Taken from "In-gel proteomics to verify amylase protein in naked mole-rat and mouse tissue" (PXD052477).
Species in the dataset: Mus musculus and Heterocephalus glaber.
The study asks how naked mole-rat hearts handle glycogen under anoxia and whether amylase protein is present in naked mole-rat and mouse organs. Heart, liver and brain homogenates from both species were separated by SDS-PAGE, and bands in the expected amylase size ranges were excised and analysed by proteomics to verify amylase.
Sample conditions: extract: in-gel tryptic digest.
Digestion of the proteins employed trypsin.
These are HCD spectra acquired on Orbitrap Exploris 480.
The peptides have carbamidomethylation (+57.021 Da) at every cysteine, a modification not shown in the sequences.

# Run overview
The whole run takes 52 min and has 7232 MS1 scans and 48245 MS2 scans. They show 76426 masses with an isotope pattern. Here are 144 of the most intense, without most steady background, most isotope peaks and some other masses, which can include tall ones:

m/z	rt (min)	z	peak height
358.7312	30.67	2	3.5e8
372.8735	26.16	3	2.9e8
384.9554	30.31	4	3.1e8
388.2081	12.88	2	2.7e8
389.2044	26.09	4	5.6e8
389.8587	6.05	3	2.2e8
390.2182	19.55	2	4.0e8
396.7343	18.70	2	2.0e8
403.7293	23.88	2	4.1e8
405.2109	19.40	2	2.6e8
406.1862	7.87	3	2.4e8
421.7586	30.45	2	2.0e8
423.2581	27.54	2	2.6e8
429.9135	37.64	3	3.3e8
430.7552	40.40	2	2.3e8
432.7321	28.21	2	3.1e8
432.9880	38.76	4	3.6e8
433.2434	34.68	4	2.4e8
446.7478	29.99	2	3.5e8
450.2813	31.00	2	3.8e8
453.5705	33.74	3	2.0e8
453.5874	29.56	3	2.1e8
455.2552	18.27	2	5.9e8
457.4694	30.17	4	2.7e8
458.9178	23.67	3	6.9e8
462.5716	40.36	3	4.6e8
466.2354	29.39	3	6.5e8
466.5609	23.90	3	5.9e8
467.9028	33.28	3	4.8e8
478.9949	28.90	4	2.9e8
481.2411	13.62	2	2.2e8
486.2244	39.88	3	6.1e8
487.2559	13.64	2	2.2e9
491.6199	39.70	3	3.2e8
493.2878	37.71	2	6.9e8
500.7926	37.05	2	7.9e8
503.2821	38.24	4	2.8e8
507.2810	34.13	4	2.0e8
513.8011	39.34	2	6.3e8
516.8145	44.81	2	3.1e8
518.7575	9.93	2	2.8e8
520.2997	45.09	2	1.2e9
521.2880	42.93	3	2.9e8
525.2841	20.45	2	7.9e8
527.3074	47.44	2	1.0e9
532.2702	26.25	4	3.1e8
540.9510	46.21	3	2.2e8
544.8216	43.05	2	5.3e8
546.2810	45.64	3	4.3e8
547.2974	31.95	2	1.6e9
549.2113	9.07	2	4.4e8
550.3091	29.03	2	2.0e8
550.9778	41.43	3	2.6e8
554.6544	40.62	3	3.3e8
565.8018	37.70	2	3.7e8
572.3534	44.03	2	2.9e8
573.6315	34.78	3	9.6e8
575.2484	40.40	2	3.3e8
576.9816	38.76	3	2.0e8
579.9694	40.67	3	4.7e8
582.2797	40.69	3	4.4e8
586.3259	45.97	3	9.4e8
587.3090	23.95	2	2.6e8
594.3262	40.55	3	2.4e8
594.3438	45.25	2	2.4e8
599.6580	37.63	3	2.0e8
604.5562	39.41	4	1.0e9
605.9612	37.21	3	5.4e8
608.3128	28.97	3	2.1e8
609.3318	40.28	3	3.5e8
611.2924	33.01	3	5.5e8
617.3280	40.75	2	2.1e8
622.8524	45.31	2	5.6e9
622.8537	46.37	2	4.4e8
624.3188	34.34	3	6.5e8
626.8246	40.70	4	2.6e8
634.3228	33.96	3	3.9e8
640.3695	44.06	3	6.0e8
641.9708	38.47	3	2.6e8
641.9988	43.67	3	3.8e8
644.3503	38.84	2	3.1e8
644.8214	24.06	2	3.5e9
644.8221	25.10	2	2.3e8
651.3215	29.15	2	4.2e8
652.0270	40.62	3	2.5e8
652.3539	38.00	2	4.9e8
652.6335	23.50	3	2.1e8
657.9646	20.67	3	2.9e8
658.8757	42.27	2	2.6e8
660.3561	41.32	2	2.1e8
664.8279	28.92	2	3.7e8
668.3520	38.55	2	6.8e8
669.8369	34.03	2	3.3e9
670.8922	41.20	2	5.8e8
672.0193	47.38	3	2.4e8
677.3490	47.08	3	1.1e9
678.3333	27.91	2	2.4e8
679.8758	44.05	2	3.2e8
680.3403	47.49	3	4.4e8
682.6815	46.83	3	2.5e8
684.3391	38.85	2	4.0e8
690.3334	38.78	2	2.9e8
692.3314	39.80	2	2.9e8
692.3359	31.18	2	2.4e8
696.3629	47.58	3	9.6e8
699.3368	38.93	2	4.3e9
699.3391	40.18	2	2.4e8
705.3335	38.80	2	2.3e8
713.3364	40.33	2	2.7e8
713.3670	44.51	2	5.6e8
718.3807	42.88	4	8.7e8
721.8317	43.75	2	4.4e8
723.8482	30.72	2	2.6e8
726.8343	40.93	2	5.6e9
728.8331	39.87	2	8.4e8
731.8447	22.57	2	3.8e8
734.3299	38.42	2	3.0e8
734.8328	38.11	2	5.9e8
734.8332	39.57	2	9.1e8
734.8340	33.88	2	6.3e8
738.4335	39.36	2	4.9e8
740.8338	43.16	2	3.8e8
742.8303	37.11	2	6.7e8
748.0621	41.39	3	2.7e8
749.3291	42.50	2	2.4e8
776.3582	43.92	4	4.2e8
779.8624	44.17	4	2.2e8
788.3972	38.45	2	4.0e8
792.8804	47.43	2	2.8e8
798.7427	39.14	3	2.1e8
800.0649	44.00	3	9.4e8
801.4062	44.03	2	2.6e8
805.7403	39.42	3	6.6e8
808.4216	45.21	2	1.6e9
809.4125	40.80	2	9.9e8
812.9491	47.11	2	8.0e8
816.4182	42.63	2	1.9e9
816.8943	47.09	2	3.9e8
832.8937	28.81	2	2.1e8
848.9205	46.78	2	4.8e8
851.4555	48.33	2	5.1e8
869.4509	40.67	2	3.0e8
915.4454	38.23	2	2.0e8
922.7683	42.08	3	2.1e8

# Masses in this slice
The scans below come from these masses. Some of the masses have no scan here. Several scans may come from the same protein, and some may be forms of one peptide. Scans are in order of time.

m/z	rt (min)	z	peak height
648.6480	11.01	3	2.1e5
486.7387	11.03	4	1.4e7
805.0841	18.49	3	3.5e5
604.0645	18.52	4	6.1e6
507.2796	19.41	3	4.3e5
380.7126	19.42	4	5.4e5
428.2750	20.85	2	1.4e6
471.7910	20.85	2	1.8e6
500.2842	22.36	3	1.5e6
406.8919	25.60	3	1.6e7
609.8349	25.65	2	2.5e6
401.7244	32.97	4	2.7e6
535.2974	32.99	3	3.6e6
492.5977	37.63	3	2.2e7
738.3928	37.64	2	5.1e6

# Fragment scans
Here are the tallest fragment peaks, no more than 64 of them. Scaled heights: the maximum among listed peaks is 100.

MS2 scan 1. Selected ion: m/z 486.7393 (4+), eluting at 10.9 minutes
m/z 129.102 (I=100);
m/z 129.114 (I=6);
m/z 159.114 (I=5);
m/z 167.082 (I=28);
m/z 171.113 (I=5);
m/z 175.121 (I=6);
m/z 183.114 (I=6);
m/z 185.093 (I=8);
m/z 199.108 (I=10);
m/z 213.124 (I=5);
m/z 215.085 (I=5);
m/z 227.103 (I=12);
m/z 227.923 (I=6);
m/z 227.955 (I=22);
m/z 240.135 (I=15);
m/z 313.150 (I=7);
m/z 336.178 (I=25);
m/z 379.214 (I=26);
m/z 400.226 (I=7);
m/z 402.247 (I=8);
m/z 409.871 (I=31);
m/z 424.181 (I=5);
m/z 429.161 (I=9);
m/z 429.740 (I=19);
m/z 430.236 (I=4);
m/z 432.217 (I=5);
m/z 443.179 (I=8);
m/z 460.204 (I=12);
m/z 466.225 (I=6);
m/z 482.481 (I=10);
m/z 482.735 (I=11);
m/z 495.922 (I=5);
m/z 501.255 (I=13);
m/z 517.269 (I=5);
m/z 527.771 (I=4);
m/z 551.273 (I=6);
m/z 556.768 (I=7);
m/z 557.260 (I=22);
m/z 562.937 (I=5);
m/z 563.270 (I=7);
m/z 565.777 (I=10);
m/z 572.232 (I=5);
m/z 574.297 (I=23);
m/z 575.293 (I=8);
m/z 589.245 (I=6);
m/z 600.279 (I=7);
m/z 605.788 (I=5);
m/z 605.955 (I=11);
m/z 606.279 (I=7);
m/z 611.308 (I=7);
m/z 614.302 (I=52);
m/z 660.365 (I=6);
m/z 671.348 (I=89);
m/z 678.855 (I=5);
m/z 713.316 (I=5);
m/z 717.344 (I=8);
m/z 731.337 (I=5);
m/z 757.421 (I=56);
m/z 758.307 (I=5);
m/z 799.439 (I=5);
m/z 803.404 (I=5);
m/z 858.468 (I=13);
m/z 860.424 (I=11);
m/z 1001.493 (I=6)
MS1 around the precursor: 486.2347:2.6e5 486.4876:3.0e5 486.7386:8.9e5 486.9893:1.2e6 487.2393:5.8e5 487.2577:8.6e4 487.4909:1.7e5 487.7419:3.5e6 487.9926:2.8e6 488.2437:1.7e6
Fragment annotation:
y1	175.121
y3	402.247
y4	517.269
y5	574.297
y6	671.348
y6(2+)	336.178
y7	799.439
y7(2+)	400.226
y9	1001.493
y9(2+)	501.255
y10(2+)	565.777
y11(2+)	614.302
y11(3+)	409.871
y15(3+)	562.937
y16(3+)	605.955
b4	460.204
b5	589.245
b6	717.344
y10-18(2+)	556.768
y11-17(2+)	605.788
b2-18	240.135
b4-17	443.179
precursor-17(4+)	482.481
internal-PE-28	199.108
internal-PE	227.103
internal-PESD	429.161
internal-PESDK	557.260
R immonium	129.114
precursor-17(4+) iso1	482.735
y15(3+) iso1	563.270
Peptide candidates:
  KESDEKPESDKPGDNIR: near certain, 99%
Source protein: Succinyl-CoA:3-ketoacid-coenzyme A transferase (GW7_19761, G5C4R0, Heterocephalus glaber)

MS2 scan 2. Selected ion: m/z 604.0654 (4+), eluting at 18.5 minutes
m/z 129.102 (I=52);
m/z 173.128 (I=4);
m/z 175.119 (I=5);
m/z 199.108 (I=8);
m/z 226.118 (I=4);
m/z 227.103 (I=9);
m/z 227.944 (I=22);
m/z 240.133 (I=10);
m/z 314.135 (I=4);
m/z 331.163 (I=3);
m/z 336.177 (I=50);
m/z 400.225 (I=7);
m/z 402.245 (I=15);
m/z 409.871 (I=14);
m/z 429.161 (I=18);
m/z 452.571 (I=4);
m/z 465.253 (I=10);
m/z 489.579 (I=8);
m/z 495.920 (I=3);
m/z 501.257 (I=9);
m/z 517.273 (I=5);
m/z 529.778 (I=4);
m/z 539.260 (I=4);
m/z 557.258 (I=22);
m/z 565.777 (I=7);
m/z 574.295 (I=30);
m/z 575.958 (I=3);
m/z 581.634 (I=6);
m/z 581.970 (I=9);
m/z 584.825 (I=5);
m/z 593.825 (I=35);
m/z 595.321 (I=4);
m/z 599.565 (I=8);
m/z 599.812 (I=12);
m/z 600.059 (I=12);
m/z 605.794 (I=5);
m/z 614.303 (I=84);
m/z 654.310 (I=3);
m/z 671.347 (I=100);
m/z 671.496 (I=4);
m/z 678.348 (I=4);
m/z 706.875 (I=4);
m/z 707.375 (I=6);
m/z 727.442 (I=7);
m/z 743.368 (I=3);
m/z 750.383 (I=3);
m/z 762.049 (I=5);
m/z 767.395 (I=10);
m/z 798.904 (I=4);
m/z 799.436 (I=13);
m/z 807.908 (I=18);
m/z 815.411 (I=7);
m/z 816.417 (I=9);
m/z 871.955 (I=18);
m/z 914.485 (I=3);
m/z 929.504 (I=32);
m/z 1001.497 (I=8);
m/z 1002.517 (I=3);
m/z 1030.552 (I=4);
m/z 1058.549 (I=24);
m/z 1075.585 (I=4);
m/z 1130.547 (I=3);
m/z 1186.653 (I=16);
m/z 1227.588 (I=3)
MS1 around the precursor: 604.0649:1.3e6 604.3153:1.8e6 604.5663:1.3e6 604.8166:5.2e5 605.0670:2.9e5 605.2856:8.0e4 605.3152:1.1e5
Against scan 1, the neutral mass is about 469.30 Da heavier. The peaks in common include that scan's y6(2+), y7, y7(2+), y9, y9(2+), y10(2+), y11(2+) and y11(3+). Shifted by that mass: that scan's b4 to 929.504 (b8 here), b5 to 1058.549 (b9 here), b6 to 1186.653 (b10 here).
Fragment annotation:
y1	175.119
y3	402.245
y4	517.273
y5	574.295
y6	671.347
y6(2+)	336.177
y7	799.436
y7(2+)	400.225
y8	914.485
y9	1001.497
y9(2+)	501.257
y10	1130.547
y10(2+)	565.777
y11	1227.588
y11(2+)	614.303
y11(3+)	409.871
y12(2+)	678.348
y12(3+)	452.571
y20(3+)	767.395
b6	727.442
b8	929.504
b8(2+)	465.253
b9	1058.549
b9(2+)	529.778
b10	1186.653
b10(2+)	593.825
b12(2+)	706.875
b13(2+)	750.383
b14(2+)	807.908
b15(2+)	871.955
b15(3+)	581.634
y6-17	654.310
y11-17(2+)	605.794
b10-18(2+)	584.825
b14-18(2+)	798.904
a2	173.128
a9	1030.552
precursor-18(4+)	599.565
precursor-17(4+)	599.812
internal-PE-28	199.108
internal-PE	227.103
internal-PES	314.135
internal-SDK	331.163
internal-PESD	429.161
internal-PESDK	557.258
b15(3+) iso1	581.970
precursor-17(4+) iso1	600.059
b12(2+) iso1	707.375
Peptide candidates:
  LSIRKESDEKPESDKPGDNIR: near certain, 99%
Source protein: Succinyl-CoA:3-ketoacid-coenzyme A transferase (GW7_19761, G5C4R0, Heterocephalus glaber)

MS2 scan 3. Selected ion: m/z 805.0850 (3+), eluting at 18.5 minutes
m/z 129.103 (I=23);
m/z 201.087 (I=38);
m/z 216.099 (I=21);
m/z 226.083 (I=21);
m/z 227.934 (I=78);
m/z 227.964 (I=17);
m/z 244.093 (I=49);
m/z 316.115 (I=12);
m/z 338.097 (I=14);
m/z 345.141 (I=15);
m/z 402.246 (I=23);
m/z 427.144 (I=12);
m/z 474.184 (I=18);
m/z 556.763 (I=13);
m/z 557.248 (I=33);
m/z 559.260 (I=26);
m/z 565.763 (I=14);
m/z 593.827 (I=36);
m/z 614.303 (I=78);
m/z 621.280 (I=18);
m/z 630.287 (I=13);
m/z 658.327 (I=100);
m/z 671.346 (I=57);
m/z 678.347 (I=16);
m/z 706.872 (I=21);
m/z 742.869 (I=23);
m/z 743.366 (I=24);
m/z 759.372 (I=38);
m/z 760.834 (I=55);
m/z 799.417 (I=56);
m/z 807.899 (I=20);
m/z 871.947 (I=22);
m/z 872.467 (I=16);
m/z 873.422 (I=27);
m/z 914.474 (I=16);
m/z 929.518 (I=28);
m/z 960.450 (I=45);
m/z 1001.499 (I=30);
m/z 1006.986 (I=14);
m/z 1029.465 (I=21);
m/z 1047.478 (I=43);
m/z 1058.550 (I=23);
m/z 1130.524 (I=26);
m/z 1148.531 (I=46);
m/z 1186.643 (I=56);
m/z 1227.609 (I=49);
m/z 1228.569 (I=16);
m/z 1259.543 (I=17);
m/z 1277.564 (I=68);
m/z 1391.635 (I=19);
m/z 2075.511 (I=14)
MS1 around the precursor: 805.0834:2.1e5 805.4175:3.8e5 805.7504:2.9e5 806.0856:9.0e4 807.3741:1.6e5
Same neutral mass as scan 2, at another charge and at about the same time. Shared peaks include that scan's y3, y6, y8, y9, y10, y11, y11(2+) and y12(2+).
Fragment annotation:
y3	402.246
y6	671.346
y8	914.474
y9	1001.499
y10	1130.524
y11	1227.609
y11(2+)	614.303
y12(2+)	678.347
y13(2+)	742.869
b8	929.518
b9	1058.550
b10	1186.643
b10(2+)	593.827
b12(2+)	706.872
b14(2+)	807.899
b15(2+)	871.947
y10-18(2+)	556.763
precursor-17(3+)	799.417
y13(2+) iso1	743.366
Peptide candidates:
  LSIRKESDEKPESDKPGDNIR: very likely, 90%
Source protein: Succinyl-CoA:3-ketoacid-coenzyme A transferase (GW7_19761, G5C4R0, Heterocephalus glaber)
Further peaks fit a co-eluting peptide: KPDSMVTNSSTENEA, charge 2, m/z 805.36; its peaks: b6 658.327, b7 759.372, b9 960.450, b10 1047.478, b11 1148.531, b12 1277.564

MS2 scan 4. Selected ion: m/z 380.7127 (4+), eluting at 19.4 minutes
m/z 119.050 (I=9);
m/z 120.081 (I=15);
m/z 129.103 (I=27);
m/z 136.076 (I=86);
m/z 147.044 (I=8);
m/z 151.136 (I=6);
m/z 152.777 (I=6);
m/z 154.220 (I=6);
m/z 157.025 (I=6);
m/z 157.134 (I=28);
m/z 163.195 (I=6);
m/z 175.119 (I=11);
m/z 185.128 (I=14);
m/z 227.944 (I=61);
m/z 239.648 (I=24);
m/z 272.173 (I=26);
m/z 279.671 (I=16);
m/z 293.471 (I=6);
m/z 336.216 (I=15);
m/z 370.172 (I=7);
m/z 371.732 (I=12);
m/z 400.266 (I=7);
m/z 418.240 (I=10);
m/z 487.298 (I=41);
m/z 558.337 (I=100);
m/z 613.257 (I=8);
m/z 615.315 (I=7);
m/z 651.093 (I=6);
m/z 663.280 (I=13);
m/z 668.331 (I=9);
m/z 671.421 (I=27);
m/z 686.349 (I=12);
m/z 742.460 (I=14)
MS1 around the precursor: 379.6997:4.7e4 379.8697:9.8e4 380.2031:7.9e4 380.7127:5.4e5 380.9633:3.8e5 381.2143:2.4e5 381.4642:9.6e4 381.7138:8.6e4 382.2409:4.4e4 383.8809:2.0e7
Fragment annotation:
y1	175.119
y2	272.173
y3	400.266
y4	487.298
y5	558.337
y5(2+)	279.671
y6	671.421
y6(2+)	336.216
y7	742.460
y7(2+)	371.732
internal-IA-28	157.134
internal-IA	185.128
Y immonium	136.076
Peptide candidates:
  YNKDGSIAIASKPR: near certain, 99%
Source protein: Succinyl-CoA:3-ketoacid-coenzyme A transferase (GW7_19761, G5C4R0, Heterocephalus glaber)

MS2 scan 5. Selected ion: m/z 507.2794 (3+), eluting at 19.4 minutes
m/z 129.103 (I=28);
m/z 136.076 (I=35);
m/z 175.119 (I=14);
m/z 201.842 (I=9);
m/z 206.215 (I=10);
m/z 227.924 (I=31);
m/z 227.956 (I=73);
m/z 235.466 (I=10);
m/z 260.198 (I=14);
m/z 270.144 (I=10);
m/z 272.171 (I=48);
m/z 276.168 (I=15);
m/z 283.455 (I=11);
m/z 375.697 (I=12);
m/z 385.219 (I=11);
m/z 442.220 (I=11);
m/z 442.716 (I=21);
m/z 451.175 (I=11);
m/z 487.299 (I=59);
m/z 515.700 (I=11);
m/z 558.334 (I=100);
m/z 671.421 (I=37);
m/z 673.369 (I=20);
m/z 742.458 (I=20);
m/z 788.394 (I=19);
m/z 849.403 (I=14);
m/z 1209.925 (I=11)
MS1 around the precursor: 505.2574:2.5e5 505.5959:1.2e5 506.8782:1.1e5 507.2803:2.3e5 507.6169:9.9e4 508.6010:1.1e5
The same neutral mass as scan 4, at another charge and at about the same time. Recurring here: that scan's y1, y2, y4, y5, y6 and y7.
Fragment annotation:
y1	175.119
y2	272.171
y4	487.299
y5	558.334
y6	671.421
y7	742.458
b8	849.403
b13(2+)	673.369
Y immonium	136.076
Peptide candidates:
  YNKDGSIAIASKPR: very likely, 90%
Source protein: Succinyl-CoA:3-ketoacid-coenzyme A transferase (GW7_19761, G5C4R0, Heterocephalus glaber)

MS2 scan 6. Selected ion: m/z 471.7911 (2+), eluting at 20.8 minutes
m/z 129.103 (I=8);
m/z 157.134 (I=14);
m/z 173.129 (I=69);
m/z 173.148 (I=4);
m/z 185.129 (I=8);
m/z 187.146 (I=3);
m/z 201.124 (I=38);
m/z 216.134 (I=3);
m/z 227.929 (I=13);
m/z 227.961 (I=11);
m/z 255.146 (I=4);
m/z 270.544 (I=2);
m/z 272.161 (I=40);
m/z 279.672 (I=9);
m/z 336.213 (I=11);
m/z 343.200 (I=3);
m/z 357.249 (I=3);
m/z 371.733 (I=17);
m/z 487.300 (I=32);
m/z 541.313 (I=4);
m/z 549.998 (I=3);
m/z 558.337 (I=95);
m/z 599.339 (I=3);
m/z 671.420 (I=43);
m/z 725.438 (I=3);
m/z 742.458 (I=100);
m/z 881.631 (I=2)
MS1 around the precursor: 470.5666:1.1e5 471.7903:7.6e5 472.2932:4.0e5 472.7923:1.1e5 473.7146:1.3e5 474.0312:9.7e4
Against scan 5, the neutral mass is about 577.25 Da lighter. Shared peaks include that scan's y4, y5 and y7. Moved by the same mass: that scan's b8 to 272.161 (b3 here).
Fragment annotation:
y4	487.300
y5	558.337
y5(2+)	279.672
y7	742.458
y7(2+)	371.733
b2	201.124
b3	272.161
y2-17	255.146
y5-17	541.313
y7-17	725.438
a2	173.129
internal-IA-28	157.134
internal-IA	185.129
internal-SK	216.134
internal-AIAS	343.200
Peptide candidates:
  SIAIASKPR: near certain, 99%
Source protein: Succinyl-CoA:3-ketoacid-coenzyme A transferase (GW7_19761, G5C4R0, Heterocephalus glaber)

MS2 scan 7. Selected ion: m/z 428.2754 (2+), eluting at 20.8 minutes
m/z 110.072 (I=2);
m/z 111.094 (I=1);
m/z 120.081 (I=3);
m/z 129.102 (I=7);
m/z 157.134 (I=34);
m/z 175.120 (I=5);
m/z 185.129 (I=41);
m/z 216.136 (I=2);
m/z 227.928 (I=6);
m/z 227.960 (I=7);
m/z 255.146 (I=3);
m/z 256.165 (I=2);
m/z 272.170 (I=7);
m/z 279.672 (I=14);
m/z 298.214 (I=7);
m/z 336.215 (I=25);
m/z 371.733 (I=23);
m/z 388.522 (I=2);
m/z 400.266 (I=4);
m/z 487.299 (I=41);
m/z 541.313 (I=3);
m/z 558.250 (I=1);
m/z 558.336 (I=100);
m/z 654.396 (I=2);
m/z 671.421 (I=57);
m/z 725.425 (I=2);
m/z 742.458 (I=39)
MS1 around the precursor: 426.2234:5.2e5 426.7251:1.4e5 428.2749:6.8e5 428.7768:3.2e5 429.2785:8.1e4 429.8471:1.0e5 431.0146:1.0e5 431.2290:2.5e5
Against scan 6, the neutral mass is about 87.03 Da lighter. The two peak together, so the shorter may have broken off the longer in the ion source. Recurring here: scan 6's y4, y5, y5(2+), y7 and y7(2+). Moved by the same mass: scan 6's b3 to 185.129 (b2 here).
Fragment annotation:
y1	175.120
y2	272.170
y3	400.266
y4	487.299
y5	558.336
y5(2+)	279.672
y6	671.421
y6(2+)	336.215
y7	742.458
y7(2+)	371.733
b2	185.129
b3	298.214
y2-17	255.146
y5-17	541.313
y6-17	654.396
y7-17	725.425
a2	157.134
internal-SK	216.136
internal-AIA	256.165
Peptide candidates:
  IAIASKPR: near certain, 99%
Source protein: Succinyl-CoA:3-ketoacid-coenzyme A transferase (GW7_19761, G5C4R0, Heterocephalus glaber)

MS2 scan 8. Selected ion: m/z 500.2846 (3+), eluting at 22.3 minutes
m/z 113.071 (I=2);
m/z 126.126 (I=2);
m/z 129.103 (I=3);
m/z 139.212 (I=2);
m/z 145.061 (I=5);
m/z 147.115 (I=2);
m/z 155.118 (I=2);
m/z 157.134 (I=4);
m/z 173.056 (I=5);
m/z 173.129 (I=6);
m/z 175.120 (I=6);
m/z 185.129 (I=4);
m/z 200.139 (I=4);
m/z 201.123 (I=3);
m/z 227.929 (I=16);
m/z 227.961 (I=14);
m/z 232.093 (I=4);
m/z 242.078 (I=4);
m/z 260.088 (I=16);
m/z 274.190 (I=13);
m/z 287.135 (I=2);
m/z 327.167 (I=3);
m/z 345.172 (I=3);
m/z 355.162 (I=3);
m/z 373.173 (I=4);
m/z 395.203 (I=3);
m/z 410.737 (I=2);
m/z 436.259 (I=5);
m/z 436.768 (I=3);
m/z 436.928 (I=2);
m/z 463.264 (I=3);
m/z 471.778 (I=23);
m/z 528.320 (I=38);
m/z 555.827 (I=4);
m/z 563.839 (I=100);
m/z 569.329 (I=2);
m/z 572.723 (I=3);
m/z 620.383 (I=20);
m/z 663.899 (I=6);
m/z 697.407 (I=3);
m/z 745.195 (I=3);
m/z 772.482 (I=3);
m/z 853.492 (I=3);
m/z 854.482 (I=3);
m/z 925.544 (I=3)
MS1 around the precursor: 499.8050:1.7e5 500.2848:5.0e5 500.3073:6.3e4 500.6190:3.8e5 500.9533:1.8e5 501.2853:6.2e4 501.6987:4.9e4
Fragment annotation:
y1	175.120
y2	274.190
y7(2+)	436.259
y8(2+)	471.778
y9(2+)	528.320
y10(2+)	563.839
y11(2+)	620.383
y12(2+)	663.899
b2	173.056
b3	260.088
b4	373.173
y7-17	854.482
y8-17(2+)	463.264
b3-18	242.078
b4-18	355.162
a2	145.061
a3	232.093
internal-IA-28	157.134
internal-SI-28	173.129
internal-IA	185.129
internal-SI	201.123
Peptide candidates:
  DGSIAIASKPREVR: near certain, 99%
Source protein: Succinyl-CoA:3-ketoacid-coenzyme A transferase (GW7_19761, G5C4R0, Heterocephalus glaber)

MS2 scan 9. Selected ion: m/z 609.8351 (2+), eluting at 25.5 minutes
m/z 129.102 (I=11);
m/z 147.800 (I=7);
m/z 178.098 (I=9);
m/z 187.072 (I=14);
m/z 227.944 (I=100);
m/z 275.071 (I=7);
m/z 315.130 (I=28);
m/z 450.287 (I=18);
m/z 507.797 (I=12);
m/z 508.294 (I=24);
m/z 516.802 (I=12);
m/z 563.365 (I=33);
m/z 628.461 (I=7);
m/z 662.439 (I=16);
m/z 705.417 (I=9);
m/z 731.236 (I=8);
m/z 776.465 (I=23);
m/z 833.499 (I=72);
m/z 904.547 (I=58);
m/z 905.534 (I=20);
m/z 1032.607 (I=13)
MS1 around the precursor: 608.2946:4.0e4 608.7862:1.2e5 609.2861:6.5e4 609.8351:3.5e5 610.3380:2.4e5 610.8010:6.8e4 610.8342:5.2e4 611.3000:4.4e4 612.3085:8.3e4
Fragment annotation:
y3	450.287
y4	563.365
y5	662.439
y6	776.465
y7	833.499
y8	904.547
y9	1032.607
y9(2+)	516.802
b2	187.072
b3	315.130
y1-18	129.102
y9-17(2+)	508.294
Peptide candidates:
  ADQAGNVIFRK: near certain, 99%
Source protein: Succinyl-CoA:3-ketoacid-coenzyme A transferase (GW7_19761, G5C4R0, Heterocephalus glaber)

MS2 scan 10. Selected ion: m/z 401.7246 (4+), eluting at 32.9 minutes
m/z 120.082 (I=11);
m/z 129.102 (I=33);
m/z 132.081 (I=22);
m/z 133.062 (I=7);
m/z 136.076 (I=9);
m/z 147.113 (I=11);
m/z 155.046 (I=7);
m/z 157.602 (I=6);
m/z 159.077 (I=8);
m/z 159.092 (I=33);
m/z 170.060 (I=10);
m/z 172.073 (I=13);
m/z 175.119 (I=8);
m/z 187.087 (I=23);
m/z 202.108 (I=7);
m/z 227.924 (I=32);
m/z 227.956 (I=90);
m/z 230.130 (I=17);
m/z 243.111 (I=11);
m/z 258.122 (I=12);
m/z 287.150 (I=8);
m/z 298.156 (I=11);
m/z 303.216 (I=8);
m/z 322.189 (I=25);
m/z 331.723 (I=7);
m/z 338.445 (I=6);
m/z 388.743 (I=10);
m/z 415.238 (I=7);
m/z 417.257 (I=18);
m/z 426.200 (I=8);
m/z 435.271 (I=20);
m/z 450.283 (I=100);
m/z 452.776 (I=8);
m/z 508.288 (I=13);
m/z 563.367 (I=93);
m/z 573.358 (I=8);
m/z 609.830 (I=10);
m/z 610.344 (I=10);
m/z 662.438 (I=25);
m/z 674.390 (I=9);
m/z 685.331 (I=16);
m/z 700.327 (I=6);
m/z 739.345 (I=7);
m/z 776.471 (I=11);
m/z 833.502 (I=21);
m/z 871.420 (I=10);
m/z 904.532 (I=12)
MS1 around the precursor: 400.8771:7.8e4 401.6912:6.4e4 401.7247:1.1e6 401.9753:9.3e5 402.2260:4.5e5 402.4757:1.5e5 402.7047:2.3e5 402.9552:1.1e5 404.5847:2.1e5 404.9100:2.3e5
Against scan 9, this peptide measures about 385.21 Da heavier. Recurring here: scan 9's y3, y4, y5, y6, y7 and y8.
Fragment annotation:
y1	147.113
y2	303.216
y3	450.283
y4	563.367
y5	662.438
y5(2+)	331.723
y6	776.471
y6(2+)	388.743
y7	833.502
y7(2+)	417.257
y8	904.532
y8(2+)	452.776
y11(2+)	609.830
b2	258.122
y1-18	129.102
y9-17(2+)	508.288
a2	230.130
internal-GN	172.073
internal-AGN	243.111
F immonium	120.082
W immonium	159.092
Peptide candidates:
  AWKADQAGNVIFRK: near certain, 99%
Source protein: Succinyl-CoA:3-ketoacid-coenzyme A transferase (GW7_19761, G5C4R0, Heterocephalus glaber)

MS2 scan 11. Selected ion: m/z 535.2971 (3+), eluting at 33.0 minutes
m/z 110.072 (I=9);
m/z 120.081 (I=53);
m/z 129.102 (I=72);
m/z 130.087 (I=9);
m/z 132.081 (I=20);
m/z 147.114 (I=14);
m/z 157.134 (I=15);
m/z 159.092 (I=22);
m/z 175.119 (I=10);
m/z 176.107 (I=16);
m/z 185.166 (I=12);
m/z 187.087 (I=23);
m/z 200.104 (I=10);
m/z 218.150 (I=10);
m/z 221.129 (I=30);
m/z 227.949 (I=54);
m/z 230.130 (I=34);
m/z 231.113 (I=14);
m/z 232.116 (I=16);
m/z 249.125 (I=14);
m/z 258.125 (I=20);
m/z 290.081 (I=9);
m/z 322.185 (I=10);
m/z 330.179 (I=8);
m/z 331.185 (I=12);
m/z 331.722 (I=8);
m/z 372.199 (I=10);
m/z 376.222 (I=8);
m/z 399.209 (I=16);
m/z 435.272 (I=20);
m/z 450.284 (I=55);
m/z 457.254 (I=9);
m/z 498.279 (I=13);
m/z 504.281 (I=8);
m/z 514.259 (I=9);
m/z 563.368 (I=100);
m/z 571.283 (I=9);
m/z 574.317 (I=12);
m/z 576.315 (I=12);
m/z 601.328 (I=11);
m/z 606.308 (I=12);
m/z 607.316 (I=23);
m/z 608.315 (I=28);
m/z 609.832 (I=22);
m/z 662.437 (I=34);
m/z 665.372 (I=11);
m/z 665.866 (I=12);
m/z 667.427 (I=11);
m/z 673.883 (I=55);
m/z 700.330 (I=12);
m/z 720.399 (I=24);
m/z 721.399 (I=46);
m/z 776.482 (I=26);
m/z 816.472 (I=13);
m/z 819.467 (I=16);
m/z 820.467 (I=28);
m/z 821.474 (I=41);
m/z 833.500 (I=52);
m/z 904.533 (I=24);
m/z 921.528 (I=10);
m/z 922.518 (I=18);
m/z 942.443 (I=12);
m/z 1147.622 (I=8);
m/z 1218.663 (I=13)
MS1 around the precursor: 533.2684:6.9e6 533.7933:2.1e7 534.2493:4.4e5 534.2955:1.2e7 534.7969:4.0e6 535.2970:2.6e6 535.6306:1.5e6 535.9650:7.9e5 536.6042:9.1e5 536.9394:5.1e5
The same neutral mass as scan 10, in a different charge state and at about the same time. The peaks in common include that scan's y3, y4, y5, y5(2+), y6, y7, y8 and y11(2+).
Fragment annotation:
y1	147.114
y3	450.284
y4	563.368
y5	662.437
y5(2+)	331.722
y6	776.482
y7	833.500
y8	904.533
y10	1147.622
y10(2+)	574.317
y11	1218.663
y11(2+)	609.832
y12(2+)	673.883
b2	258.125
b4	457.254
b9	942.443
y1-18	129.102
y1-17	130.087
y7-17	816.472
y11-17(2+)	601.328
y12-17(2+)	665.372
a2	230.130
internal-QA	200.104
F immonium	120.081
W immonium	159.092
Peptide candidates:
  AWKADQAGNVIFRK: near certain, 99%
Source protein: Succinyl-CoA:3-ketoacid-coenzyme A transferase (GW7_19761, G5C4R0, Heterocephalus glaber)

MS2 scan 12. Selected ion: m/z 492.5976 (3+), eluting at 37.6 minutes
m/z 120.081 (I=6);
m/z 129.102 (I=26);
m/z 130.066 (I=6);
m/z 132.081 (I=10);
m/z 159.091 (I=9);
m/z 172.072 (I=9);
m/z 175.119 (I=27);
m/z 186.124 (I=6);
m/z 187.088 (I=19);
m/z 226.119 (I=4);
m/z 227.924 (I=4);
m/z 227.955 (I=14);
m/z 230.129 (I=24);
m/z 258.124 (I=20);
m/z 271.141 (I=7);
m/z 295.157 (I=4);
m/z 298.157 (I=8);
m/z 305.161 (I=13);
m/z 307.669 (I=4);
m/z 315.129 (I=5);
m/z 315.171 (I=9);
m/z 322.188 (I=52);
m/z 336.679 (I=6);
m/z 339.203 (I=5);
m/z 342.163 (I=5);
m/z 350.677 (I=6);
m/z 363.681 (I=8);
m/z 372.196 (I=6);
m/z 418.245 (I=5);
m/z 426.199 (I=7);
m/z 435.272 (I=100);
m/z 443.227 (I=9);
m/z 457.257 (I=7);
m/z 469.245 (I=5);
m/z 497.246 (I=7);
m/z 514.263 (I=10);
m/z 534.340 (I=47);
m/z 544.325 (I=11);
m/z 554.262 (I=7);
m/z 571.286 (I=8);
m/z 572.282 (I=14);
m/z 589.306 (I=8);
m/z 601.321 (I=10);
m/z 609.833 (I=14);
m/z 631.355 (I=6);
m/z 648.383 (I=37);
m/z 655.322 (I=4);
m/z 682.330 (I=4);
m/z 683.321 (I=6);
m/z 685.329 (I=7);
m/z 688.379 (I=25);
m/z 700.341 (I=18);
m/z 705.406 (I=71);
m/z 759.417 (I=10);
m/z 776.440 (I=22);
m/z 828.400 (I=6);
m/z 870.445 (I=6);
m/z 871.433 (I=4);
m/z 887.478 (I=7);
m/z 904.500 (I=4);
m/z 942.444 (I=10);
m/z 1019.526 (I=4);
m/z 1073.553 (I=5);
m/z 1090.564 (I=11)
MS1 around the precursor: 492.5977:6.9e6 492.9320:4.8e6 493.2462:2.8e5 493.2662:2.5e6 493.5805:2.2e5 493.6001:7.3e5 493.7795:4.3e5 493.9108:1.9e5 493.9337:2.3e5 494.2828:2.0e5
Compared with scan 10, the neutral mass is about 128.10 Da lighter. Recurring here: that scan's b2. Shifted by that mass: scan 10's y2 to 175.119 (y1 here), y3 to 322.188 (y2 here), y4 to 435.272 (y3 here), y5 to 534.340 (y4 here), y6 to 648.383 (y5 here).
Fragment annotation:
y1	175.119
y2	322.188
y3	435.272
y4	534.340
y5	648.383
y6	705.406
y7	776.440
y8	904.500
y9	1019.526
y10	1090.564
y11(2+)	609.833
b2	258.124
b4	457.257
b5	572.282
b6	700.341
b6(2+)	350.677
b8	828.400
b9	942.444
y2-17	305.161
y3-17	418.245
y5-17	631.355
y6-17	688.379
y7-17	759.417
y8-17	887.478
y11-17(2+)	601.321
b6-18	682.330
b6-17	683.321
b6-17(2+)	342.163
a2	230.129
internal-GN	172.072
internal-GNV	271.141
internal-ADQ	315.129
internal-KADQ	443.227
F immonium	120.081
W immonium	159.091
Peptide candidates:
  AWKADQAGNVIFR: near certain, 99%
Source protein: Succinyl-CoA:3-ketoacid-coenzyme A transferase (GW7_19761, G5C4R0, Heterocephalus glaber)

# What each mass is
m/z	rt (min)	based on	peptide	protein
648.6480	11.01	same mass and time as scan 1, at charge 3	KESDEKPESDKPGDNIR	Succinyl-CoA:3-ketoacid-coenzyme A transferase (G5C4R0)
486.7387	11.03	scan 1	KESDEKPESDKPGDNIR	Succinyl-CoA:3-ketoacid-coenzyme A transferase (G5C4R0)
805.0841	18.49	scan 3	LSIRKESDEKPESDKPGDNIR	Succinyl-CoA:3-ketoacid-coenzyme A transferase (G5C4R0)
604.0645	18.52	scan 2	LSIRKESDEKPESDKPGDNIR	Succinyl-CoA:3-ketoacid-coenzyme A transferase (G5C4R0)
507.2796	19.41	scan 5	YNKDGSIAIASKPR	Succinyl-CoA:3-ketoacid-coenzyme A transferase (G5C4R0)
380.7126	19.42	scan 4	YNKDGSIAIASKPR	Succinyl-CoA:3-ketoacid-coenzyme A transferase (G5C4R0)
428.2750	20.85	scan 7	IAIASKPR	Succinyl-CoA:3-ketoacid-coenzyme A transferase (G5C4R0)
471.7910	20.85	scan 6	SIAIASKPR	Succinyl-CoA:3-ketoacid-coenzyme A transferase (G5C4R0)
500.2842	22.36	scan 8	DGSIAIASKPREVR	Succinyl-CoA:3-ketoacid-coenzyme A transferase (G5C4R0)
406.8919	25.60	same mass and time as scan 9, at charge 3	ADQAGNVIFRK	Succinyl-CoA:3-ketoacid-coenzyme A transferase (G5C4R0)
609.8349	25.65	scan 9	ADQAGNVIFRK	Succinyl-CoA:3-ketoacid-coenzyme A transferase (G5C4R0)
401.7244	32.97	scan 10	AWKADQAGNVIFRK	Succinyl-CoA:3-ketoacid-coenzyme A transferase (G5C4R0)
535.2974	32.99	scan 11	AWKADQAGNVIFRK	Succinyl-CoA:3-ketoacid-coenzyme A transferase (G5C4R0)
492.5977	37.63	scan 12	AWKADQAGNVIFR	Succinyl-CoA:3-ketoacid-coenzyme A transferase (G5C4R0)
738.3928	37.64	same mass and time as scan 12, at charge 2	AWKADQAGNVIFR	Succinyl-CoA:3-ketoacid-coenzyme A transferase (G5C4R0)

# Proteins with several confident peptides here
- Scans 1, 2, 3, 4, 5, 6, 7, 8, 9, 10, 11 and 12: 9 peptides of Succinyl-CoA:3-ketoacid-coenzyme A transferase (GW7_19761, G5C4R0, Heterocephalus glaber). These scans cover residues 196-212, 234-247 and 304-324 of its 542 residues.